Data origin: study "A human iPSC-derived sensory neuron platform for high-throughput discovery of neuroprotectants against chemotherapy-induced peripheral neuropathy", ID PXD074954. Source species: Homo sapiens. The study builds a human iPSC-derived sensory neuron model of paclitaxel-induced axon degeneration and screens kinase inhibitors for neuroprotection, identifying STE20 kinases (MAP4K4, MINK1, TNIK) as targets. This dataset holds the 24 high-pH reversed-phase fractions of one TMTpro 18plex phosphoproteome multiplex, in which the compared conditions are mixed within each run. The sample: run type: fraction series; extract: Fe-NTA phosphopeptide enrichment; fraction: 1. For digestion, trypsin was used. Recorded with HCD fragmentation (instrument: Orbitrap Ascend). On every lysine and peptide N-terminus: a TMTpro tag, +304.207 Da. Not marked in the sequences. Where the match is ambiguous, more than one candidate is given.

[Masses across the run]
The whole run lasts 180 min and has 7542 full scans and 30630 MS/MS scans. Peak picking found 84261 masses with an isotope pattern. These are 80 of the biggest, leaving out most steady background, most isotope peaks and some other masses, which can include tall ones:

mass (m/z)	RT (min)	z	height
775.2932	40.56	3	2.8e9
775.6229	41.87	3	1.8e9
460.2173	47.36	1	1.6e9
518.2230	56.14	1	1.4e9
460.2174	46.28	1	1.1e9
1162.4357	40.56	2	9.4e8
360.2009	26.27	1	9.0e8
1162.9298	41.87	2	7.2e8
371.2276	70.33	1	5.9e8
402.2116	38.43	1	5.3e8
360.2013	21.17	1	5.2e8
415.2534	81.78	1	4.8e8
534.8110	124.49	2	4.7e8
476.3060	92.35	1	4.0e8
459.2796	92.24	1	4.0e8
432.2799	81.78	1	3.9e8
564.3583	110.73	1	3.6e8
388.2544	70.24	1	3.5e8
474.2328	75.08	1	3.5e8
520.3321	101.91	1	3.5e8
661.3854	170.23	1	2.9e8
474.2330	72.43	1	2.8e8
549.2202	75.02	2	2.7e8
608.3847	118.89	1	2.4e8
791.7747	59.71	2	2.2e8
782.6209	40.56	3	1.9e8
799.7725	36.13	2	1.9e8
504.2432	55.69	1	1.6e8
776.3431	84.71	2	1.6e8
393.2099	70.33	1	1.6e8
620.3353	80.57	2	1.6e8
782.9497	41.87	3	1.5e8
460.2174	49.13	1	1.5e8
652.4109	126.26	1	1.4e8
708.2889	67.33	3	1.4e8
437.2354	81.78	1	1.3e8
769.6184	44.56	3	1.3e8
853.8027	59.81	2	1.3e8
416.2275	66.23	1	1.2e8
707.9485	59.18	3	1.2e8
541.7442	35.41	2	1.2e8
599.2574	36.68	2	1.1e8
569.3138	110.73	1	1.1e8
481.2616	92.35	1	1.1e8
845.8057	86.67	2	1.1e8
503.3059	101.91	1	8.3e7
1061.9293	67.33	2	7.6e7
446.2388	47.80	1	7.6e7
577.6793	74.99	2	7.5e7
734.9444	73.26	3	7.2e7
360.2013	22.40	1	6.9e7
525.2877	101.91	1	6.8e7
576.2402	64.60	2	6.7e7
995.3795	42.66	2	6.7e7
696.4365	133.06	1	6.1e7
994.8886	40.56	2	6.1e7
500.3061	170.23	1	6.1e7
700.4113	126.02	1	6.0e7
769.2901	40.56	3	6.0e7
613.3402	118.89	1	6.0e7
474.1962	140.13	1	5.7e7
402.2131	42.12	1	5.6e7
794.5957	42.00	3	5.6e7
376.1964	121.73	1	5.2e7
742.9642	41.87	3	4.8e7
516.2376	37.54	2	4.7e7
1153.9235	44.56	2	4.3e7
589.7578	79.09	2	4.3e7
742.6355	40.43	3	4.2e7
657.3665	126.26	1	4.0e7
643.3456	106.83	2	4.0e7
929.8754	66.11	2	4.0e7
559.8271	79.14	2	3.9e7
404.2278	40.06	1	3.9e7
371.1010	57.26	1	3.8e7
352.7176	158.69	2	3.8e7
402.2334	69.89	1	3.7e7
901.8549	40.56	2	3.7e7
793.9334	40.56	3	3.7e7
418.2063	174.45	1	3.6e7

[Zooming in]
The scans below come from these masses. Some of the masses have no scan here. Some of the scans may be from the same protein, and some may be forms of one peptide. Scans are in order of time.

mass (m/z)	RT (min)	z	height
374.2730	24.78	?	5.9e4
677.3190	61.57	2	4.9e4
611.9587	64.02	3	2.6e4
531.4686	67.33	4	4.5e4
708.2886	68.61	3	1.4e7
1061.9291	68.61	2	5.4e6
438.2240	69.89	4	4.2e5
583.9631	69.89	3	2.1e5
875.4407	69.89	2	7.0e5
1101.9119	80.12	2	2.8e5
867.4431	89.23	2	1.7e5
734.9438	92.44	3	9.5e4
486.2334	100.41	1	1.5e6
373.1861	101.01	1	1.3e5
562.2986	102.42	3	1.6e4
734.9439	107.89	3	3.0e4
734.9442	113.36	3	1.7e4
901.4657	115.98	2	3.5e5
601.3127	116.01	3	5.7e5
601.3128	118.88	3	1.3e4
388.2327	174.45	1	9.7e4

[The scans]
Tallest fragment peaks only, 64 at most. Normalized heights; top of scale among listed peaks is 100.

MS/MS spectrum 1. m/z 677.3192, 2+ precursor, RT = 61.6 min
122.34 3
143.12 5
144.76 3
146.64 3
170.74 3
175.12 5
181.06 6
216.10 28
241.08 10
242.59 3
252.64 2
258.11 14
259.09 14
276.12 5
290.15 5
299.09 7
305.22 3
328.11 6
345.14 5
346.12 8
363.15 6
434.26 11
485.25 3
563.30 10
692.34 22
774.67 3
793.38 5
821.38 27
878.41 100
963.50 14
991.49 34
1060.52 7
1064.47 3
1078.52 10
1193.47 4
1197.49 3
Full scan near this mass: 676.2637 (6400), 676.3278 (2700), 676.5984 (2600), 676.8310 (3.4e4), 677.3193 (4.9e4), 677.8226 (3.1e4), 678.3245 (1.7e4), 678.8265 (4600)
Peptide call: EEEEGISQE 0.99
Annotated peaks:
* 276.12 = y_2+
* 363.15 = y_3+
* 434.26 = b_1+
* 563.30 = b_2+
* 692.34 = b_3+
* 821.38 = b_4+
* 878.41 = b_5+
* 991.49 = b_6+
* 1078.52 = b_7+
* 258.11 = y_2-H2O+
* 259.09 = y_2-NH3+
* 345.14 = y_3-H2O+
* 346.12 = y_3-NH3+
* 1060.52 = b_7-H2O+
* 793.38 = a_4+
* 963.50 = a_6+
* 216.10 = int SQ
* 305.22 = intact tag

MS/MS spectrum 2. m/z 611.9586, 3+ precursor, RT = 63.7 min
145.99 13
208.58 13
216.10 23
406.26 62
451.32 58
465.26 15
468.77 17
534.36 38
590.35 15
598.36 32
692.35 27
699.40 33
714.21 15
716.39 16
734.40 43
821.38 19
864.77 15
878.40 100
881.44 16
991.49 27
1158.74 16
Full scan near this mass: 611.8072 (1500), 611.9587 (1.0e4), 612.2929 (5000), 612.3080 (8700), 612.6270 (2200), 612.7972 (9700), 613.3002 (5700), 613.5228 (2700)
Peptide call: TPSSGM(+15.99)SS(+79.97)TM(+15.99)K 0.55; else TPSSGM(+15.99)S(+79.97)STM(+15.99)K 0.40
The site of the modification is ambiguous.
Annotated peaks (top candidate):
* 451.32 = y_1+
* 598.36 = y_2+
* 699.40 = y_3+
* 406.26 = b_1+
* 590.35 = b_3+
* 734.40 = b_5+
* 881.44 = b_6+
* 534.36 = y_2-CH4SO+
* 716.39 = b_5-H2O+

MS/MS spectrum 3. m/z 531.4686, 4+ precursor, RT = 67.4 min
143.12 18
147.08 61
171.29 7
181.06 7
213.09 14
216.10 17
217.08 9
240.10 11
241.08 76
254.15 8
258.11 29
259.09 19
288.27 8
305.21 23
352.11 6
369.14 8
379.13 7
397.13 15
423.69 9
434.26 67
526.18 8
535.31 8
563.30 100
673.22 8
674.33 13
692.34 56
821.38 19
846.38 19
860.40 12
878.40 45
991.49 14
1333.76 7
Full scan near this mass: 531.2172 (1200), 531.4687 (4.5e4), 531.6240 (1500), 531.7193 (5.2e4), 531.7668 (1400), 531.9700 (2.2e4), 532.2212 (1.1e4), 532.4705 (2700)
Peptide call: EEEEGIS(+79.97)QESSEEEQ 0.35; else EEEEGISQESS(+79.97)EEEQ 0.30; else EEEEGISQES(+79.97)SEEEQ 0.30
The site of the modification is ambiguous.
Annotated peaks (top candidate):
* 147.08 = y_1+
* 434.26 = b_1+
* 563.30 = b_2+
* 692.34 = b_3+
* 821.38 = b_4+
* 878.40 = b_5+
* 991.49 = b_6+
* 258.11 = y_2-H2O+
* 259.09 = y_2-NH3+
* 674.33 = b_3-H2O+
* 860.40 = b_5-H2O+
* 535.31 = a_2+
* 217.08 = int ES
* 305.21 = intact tag

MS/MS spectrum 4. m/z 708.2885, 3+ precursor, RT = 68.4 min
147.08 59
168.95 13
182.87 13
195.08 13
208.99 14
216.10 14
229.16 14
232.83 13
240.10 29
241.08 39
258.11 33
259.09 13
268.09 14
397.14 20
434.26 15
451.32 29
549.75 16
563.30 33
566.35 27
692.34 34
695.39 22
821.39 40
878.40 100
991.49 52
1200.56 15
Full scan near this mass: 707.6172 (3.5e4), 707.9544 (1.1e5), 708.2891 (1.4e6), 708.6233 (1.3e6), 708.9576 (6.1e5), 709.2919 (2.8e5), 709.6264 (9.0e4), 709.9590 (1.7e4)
Peptide call: EEEEGISQESS(+79.97)EEEQ 0.40; else EEEEGISQES(+79.97)SEEEQ 0.40; else EEEEGIS(+79.97)QESSEEEQ 0.20
The site of the modification is ambiguous.
Annotated peaks (top candidate):
* 147.08 = y_1+
* 434.26 = b_1+
* 563.30 = b_2+
* 692.34 = b_3+
* 821.39 = b_4+
* 878.40 = b_5+
* 991.49 = b_6+
* 258.11 = y_2-H2O+
* 259.09 = y_2-NH3+
* 216.10 = int SQ

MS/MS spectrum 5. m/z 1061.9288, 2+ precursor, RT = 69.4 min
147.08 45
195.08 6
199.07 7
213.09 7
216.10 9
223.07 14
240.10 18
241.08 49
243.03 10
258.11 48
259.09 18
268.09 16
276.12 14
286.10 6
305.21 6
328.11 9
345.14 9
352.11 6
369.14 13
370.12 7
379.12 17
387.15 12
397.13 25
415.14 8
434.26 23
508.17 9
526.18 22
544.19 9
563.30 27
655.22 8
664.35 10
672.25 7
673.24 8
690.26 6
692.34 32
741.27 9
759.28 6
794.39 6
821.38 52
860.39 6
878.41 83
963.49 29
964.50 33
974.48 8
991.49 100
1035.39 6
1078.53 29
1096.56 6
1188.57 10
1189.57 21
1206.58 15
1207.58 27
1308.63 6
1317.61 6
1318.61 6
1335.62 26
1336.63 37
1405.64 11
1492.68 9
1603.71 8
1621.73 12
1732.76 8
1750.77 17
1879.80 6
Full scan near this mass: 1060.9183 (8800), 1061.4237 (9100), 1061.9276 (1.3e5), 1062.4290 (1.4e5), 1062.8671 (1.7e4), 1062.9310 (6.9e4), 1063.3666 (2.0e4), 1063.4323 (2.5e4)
Compared with scan 1, this peptide measures about 769.22 Da heavier. Recurring here: that scan's b_1+, b_2+, b_3+, b_4+, b_5+, b_6+ and b_7+.
Peptide call: EEEEGISQESS(+79.97)EEEQ 0.60; else EEEEGISQES(+79.97)SEEEQ 0.40
The site of the modification is ambiguous.
Annotated peaks (top candidate):
* 147.08 = y_1+
* 276.12 = y_2+
* 434.26 = b_1+
* 563.30 = b_2+
* 692.34 = b_3+
* 821.38 = b_4+
* 878.41 = b_5+
* 991.49 = b_6+
* 1078.53 = b_7+
* 1206.58 = b_8+
* 1335.62 = b_9+
* 258.11 = y_2-H2O+
* 259.09 = y_2-NH3+
* 387.15 = y_3-H2O+
* 690.26 = y_6-H3PO4+
* 860.39 = b_5-H2O+
* 1188.57 = b_8-H2O+
* 1317.61 = b_9-H2O+
* 664.35 = a_3+
* 963.49 = a_6+
* 216.10 = int SQ
* 345.14 = int SQE
* 305.21 = intact tag
* 964.50 = a_6+ isotope
* 1318.61 = b_9-H2O+ isotope
* 1336.63 = b_9+ isotope

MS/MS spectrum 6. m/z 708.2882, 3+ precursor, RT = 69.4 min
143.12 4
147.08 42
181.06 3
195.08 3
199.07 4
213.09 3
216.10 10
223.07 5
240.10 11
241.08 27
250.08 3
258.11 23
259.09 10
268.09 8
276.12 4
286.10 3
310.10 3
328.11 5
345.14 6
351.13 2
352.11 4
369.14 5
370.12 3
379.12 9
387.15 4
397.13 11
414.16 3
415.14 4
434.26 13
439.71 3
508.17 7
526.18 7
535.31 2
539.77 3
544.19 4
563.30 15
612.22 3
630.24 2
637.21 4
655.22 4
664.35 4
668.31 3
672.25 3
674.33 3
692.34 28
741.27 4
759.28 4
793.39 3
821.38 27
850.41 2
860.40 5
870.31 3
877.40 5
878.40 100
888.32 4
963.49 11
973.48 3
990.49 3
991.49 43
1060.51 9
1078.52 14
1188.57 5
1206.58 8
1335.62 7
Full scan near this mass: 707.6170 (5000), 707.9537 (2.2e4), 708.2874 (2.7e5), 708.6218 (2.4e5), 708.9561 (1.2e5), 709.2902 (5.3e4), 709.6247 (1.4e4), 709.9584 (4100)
Against scan 1, the neutral mass is about 769.22 Da heavier. The peaks in common include scan 1's b_1+, b_2+, b_3+, b_4+, b_5+, b_6+ and b_7+.
Peptide call: EEEEGISQES(+79.97)SEEEQ 0.55; else EEEEGISQESS(+79.97)EEEQ 0.45
The site of the modification is ambiguous.
Annotated peaks (top candidate):
* 147.08 = y_1+
* 276.12 = y_2+
* 434.26 = b_1+
* 563.30 = b_2+
* 692.34 = b_3+
* 821.38 = b_4+
* 878.40 = b_5+
* 991.49 = b_6+
* 1078.52 = b_7+
* 1206.58 = b_8+
* 1335.62 = b_9+
* 258.11 = y_2-H2O+
* 259.09 = y_2-NH3+
* 387.15 = y_3-H2O+
* 674.33 = b_3-H2O+
* 860.40 = b_5-H2O+
* 973.48 = b_6-H2O+
* 1060.51 = b_7-H2O+
* 1188.57 = b_8-H2O+
* 535.31 = a_2+
* 664.35 = a_3+
* 793.39 = a_4+
* 850.41 = a_5+
* 963.49 = a_6+
* 216.10 = int SQ
* 345.14 = int SQE

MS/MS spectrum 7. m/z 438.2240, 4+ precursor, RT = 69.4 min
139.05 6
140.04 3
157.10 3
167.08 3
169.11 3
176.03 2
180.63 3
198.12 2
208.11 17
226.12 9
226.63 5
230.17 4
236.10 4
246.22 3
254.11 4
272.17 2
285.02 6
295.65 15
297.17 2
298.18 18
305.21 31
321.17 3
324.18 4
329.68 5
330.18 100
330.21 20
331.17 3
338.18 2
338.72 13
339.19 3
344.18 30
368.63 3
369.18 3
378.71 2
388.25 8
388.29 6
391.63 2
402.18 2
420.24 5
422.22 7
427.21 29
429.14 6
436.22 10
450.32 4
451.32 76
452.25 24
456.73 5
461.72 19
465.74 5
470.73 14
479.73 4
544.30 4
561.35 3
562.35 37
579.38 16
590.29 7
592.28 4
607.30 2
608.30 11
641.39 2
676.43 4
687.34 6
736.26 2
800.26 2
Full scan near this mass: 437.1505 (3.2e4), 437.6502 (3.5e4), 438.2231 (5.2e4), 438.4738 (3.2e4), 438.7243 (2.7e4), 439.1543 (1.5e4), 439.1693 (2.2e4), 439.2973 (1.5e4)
Peptide call: M(+15.99)SSPPSS(+79.97)PQK 0.55; else M(+15.99)SS(+79.97)PPSSPQK 0.35
The site of the modification is ambiguous.
Annotated peaks (top candidate):
* 451.32 = y_1+
* 579.38 = y_2+
* 676.43 = y_3+
* 338.72 = y_3++
* 422.22 = y_4++
* 465.74 = y_5++
* 452.25 = b_1+
* 562.35 = y_2-NH3+
* 330.21 = y_3-NH3++
* 456.73 = y_5-H2O++
* 608.30 = b_3-H2O+
* 369.18 = int SSPP
* 305.21 = intact tag

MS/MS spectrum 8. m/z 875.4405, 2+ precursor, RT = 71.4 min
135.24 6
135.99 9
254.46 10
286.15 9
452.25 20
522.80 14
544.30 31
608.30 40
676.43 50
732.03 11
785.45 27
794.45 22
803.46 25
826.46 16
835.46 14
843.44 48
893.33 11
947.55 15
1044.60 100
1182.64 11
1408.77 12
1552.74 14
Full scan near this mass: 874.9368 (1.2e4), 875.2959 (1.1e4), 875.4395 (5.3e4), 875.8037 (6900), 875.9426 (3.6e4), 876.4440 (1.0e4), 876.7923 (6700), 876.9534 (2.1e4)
Peptide call: M(+15.99)SS(+79.97)PPSSPQK 0.85
Annotated peaks:
* 676.43 = y_3+
* 947.55 = y_6+
* 1044.60 = y_7+
* 522.80 = y_7++
* 452.25 = b_1+
* 608.30 = b_3-H3PO4+
* 826.46 = prec-H3PO4++
* 843.44 = prec-CH4SO++

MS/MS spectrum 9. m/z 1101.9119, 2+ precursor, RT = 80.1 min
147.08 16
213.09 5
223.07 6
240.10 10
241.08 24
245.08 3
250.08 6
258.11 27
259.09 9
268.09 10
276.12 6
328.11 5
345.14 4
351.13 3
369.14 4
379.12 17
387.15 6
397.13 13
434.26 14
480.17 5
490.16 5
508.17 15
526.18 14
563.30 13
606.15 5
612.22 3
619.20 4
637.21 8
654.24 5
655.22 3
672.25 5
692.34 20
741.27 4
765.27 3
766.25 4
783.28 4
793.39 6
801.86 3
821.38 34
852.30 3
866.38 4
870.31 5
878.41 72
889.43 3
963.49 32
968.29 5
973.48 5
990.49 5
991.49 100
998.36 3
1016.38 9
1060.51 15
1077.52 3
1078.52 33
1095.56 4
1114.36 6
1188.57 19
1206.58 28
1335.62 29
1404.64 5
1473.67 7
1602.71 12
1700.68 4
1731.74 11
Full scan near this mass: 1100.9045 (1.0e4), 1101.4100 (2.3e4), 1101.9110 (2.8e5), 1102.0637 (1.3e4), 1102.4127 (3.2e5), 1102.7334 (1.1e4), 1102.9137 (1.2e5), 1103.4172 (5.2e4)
Compared with scan 1, this peptide measures about 849.19 Da heavier. Shared peaks include scan 1's b_1+, b_2+, b_3+, b_4+, b_5+, b_6+ and b_7+.
Peptide call: EEEEGISQES(+79.97)S(+79.97)EEEQ 0.99
Annotated peaks:
* 147.08 = y_1+
* 276.12 = y_2+
* 434.26 = b_1+
* 563.30 = b_2+
* 692.34 = b_3+
* 821.38 = b_4+
* 878.41 = b_5+
* 991.49 = b_6+
* 1078.52 = b_7+
* 1206.58 = b_8+
* 1335.62 = b_9+
* 258.11 = y_2-H2O+
* 259.09 = y_2-NH3+
* 387.15 = y_3-H2O+
* 1114.36 = y_9-H3PO4+
* 973.48 = b_6-H2O+
* 1060.51 = b_7-H2O+
* 1188.57 = b_8-H2O+
* 1404.64 = b_10-H3PO4+
* 1700.68 = b_12-H3PO4+
* 793.39 = a_4+
* 963.49 = a_6+
* 345.14 = int SQE

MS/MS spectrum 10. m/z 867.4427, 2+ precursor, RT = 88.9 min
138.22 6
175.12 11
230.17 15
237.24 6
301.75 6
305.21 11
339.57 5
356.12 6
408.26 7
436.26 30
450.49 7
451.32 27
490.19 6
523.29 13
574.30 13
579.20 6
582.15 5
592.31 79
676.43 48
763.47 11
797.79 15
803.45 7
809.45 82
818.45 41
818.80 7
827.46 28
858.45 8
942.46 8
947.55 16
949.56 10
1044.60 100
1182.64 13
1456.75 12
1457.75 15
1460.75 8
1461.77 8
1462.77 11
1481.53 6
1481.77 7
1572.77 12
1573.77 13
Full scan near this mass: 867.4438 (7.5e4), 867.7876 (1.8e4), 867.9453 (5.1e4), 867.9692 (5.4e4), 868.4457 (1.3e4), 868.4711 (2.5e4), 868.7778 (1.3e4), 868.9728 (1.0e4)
Compared with scan 8, the neutral mass is about 16.00 Da lighter. Recurring here: scan 8's y_3+, y_6+ and y_7+. Moved by the same mass: that scan's b_1+ to 436.26.
Peptide call: MSS(+79.97)PPSSPQK 0.99
Annotated peaks:
* 451.32 = y_1+
* 676.43 = y_3+
* 763.47 = y_4+
* 947.55 = y_6+
* 1044.60 = y_7+
* 436.26 = b_1+
* 523.29 = b_2+
* 592.31 = b_3-H3PO4+
* 408.26 = a_1+
* 818.45 = prec-H3PO4++
* 858.45 = prec-H2O++
* 305.21 = intact tag

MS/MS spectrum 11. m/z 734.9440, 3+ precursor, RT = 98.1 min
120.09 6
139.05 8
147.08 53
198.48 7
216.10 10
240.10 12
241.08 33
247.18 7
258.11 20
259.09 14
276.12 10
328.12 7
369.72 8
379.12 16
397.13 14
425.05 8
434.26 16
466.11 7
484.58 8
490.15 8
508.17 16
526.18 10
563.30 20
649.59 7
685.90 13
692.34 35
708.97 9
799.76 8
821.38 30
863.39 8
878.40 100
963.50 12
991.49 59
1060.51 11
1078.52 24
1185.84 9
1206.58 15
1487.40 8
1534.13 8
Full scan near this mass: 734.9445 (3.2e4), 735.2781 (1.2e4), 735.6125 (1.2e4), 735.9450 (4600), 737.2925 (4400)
Same neutral mass as scan 9, at another charge, but 18 min later. Shared peaks include scan 9's b_3+, b_4+, b_5+, b_6+, b_7+, b_8+, y_1+ and y_2+.
Peptide call: EEEEGISQES(+79.97)S(+79.97)EEEQ 0.98
Annotated peaks:
* 147.08 = y_1+
* 276.12 = y_2+
* 434.26 = b_1+
* 563.30 = b_2+
* 692.34 = b_3+
* 821.38 = b_4+
* 878.40 = b_5+
* 991.49 = b_6+
* 1078.52 = b_7+
* 1206.58 = b_8+
* 258.11 = y_2-H2O+
* 259.09 = y_2-NH3+
* 1060.51 = b_7-H2O+
* 963.50 = a_6+
* 216.10 = int SQ

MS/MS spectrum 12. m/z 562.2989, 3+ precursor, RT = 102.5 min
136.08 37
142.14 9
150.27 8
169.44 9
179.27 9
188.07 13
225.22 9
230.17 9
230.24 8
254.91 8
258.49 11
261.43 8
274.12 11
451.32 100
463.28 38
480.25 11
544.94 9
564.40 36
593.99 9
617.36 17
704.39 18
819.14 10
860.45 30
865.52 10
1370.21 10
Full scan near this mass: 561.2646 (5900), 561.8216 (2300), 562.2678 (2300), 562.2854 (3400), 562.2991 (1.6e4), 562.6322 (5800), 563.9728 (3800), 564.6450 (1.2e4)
Peptide call: ASPGSS(+79.97)SYLK 0.45; else ASPGSSS(+79.97)YLK 0.40; else ASPGSSSY(+79.97)LK 0.05
The site of the modification is ambiguous.
Annotated peaks (top candidate):
* 451.32 = y_1+
* 564.40 = y_2+
* 463.28 = b_2+
* 617.36 = b_4+
* 704.39 = b_5+
* 860.45 = b_7-H3PO4+
* 136.08 = immonium Y

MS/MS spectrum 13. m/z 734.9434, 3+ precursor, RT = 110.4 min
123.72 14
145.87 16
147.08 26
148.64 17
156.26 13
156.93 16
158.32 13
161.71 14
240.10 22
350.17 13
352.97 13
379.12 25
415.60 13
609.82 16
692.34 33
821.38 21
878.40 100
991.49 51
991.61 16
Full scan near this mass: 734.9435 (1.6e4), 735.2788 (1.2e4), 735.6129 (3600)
Peptide call: EEEEGISQES(+79.97)S(+79.97)EEEQ 0.50; else EEEEGIS(+79.97)QESS(+79.97)EEEQ 0.20; else EEEEGIS(+79.97)QES(+79.97)SEEEQ 0.20
The site of the modification is ambiguous.
Annotated peaks (top candidate):
* 147.08 = y_1+
* 692.34 = b_3+
* 821.38 = b_4+
* 878.40 = b_5+
* 991.49 = b_6+

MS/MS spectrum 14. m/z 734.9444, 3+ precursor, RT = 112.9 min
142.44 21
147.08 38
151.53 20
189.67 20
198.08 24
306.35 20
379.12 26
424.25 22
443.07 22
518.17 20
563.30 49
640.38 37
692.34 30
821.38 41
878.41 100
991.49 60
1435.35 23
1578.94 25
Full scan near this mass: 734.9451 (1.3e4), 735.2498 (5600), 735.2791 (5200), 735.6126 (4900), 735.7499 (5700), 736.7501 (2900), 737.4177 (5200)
Peptide call: EEEEGISQES(+79.97)S(+79.97)EEEQ 0.40; else EEEEGIS(+79.97)QESS(+79.97)EEEQ 0.25; else EEEEGIS(+79.97)QES(+79.97)SEEEQ 0.25
The site of the modification is ambiguous.
Annotated peaks (top candidate):
* 147.08 = y_1+
* 563.30 = b_2+
* 692.34 = b_3+
* 821.38 = b_4+
* 878.41 = b_5+
* 991.49 = b_6+

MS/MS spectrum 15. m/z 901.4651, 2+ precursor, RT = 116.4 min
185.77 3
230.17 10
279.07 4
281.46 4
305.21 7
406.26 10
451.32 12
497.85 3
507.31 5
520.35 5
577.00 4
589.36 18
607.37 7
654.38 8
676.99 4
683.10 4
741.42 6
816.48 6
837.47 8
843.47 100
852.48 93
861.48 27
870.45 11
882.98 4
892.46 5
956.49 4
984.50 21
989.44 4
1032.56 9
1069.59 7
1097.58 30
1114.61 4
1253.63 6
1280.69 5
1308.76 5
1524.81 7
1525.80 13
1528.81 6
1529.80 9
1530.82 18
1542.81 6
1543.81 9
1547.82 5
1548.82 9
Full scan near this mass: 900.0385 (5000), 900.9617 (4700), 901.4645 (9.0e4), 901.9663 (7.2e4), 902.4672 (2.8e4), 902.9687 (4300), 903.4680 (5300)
Peptide call: TTFSENLSS(+79.97)K 0.90; else TTFSENLS(+79.97)SK 0.05
The site of the modification is ambiguous.
Annotated peaks (top candidate):
* 451.32 = y_1+
* 406.26 = b_1+
* 507.31 = b_2+
* 654.38 = b_3+
* 741.42 = b_4+
* 870.45 = b_5+
* 984.50 = b_6+
* 1097.58 = b_7+
* 520.35 = y_2-H3PO4+
* 607.37 = y_3-H3PO4+
* 1253.63 = b_9-H3PO4+
* 1069.59 = a_7+
* 852.48 = prec-H3PO4++
* 892.46 = prec-H2O++
* 305.21 = intact tag

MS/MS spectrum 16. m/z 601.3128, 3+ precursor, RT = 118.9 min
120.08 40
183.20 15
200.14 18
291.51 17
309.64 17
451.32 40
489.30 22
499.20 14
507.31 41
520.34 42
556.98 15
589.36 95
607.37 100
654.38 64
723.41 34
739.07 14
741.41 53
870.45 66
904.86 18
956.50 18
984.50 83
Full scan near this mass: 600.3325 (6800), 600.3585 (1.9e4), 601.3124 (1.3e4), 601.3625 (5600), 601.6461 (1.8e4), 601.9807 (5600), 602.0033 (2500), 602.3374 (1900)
The same neutral mass as scan 15, at another charge, but 2 min later. The peaks in common include that scan's b_2+, b_3+, b_4+, b_5+, b_6+ and y_1+.
Peptide call: TTFSENLSS(+79.97)K 0.98
Annotated peaks:
* 451.32 = y_1+
* 507.31 = b_2+
* 654.38 = b_3+
* 741.41 = b_4+
* 870.45 = b_5+
* 984.50 = b_6+
* 520.34 = y_2-H3PO4+
* 607.37 = y_3-H3PO4+
* 489.30 = b_2-H2O+
* 723.41 = b_4-H2O+
* 120.08 = immonium F

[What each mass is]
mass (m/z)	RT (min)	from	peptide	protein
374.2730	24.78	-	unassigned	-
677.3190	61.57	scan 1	EEEEGISQE	HMGA1
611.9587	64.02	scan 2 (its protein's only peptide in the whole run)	TPSSGM(+15.99)SS(+79.97)TM(+15.99)K (site uncertain)	UBR4 (rests on one peptide)
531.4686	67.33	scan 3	EEEEGIS(+79.97)QESSEEEQ (site uncertain)	HMGA1
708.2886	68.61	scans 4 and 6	EEEEGISQES(+79.97)SEEEQ (site uncertain)	HMGA1
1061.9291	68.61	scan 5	EEEEGISQESS(+79.97)EEEQ (site uncertain)	HMGA1
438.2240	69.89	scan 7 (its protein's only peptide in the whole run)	M(+15.99)SSPPSS(+79.97)PQK (site uncertain)	FNDC3A (rests on one peptide)
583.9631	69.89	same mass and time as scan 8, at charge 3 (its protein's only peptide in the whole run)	M(+15.99)SS(+79.97)PPSSPQK	FNDC3A (rests on one peptide)
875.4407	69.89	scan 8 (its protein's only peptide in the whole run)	M(+15.99)SS(+79.97)PPSSPQK	FNDC3A (rests on one peptide)
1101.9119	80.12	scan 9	EEEEGISQES(+79.97)S(+79.97)EEEQ	HMGA1
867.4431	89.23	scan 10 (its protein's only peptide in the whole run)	MSS(+79.97)PPSSPQK	FNDC3A (rests on one peptide)
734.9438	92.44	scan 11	EEEEGISQES(+79.97)S(+79.97)EEEQ	HMGA1
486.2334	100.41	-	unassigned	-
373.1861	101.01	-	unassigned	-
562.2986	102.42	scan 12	ASPGSS(+79.97)SYLK (site uncertain)	BLTP1
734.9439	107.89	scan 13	EEEEGISQES(+79.97)S(+79.97)EEEQ (site uncertain)	HMGA1
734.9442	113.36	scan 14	EEEEGISQES(+79.97)S(+79.97)EEEQ (site uncertain)	HMGA1
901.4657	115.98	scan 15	TTFSENLSS(+79.97)K (site uncertain)	BLTP1
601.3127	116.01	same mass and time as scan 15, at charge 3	TTFSENLSS(+79.97)K (site uncertain)	BLTP1
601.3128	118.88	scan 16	TTFSENLSS(+79.97)K	BLTP1
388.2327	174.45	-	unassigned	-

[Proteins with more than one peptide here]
- Scans 1, 3, 4, 5, 6, 9, 11, 13 and 14: 2 peptides of High mobility group protein HMG-I/HMG-Y (HMGA1, P17096). These scans cover residues 93-107 of its 107 residues.
- Scans 12, 15 and 16: 2 peptides of Bridge-like lipid transfer protein family member 1 (BLTP1, Q2LD37). These scans cover residues 1674-1683 and 3195-3204 of its 5005 residues.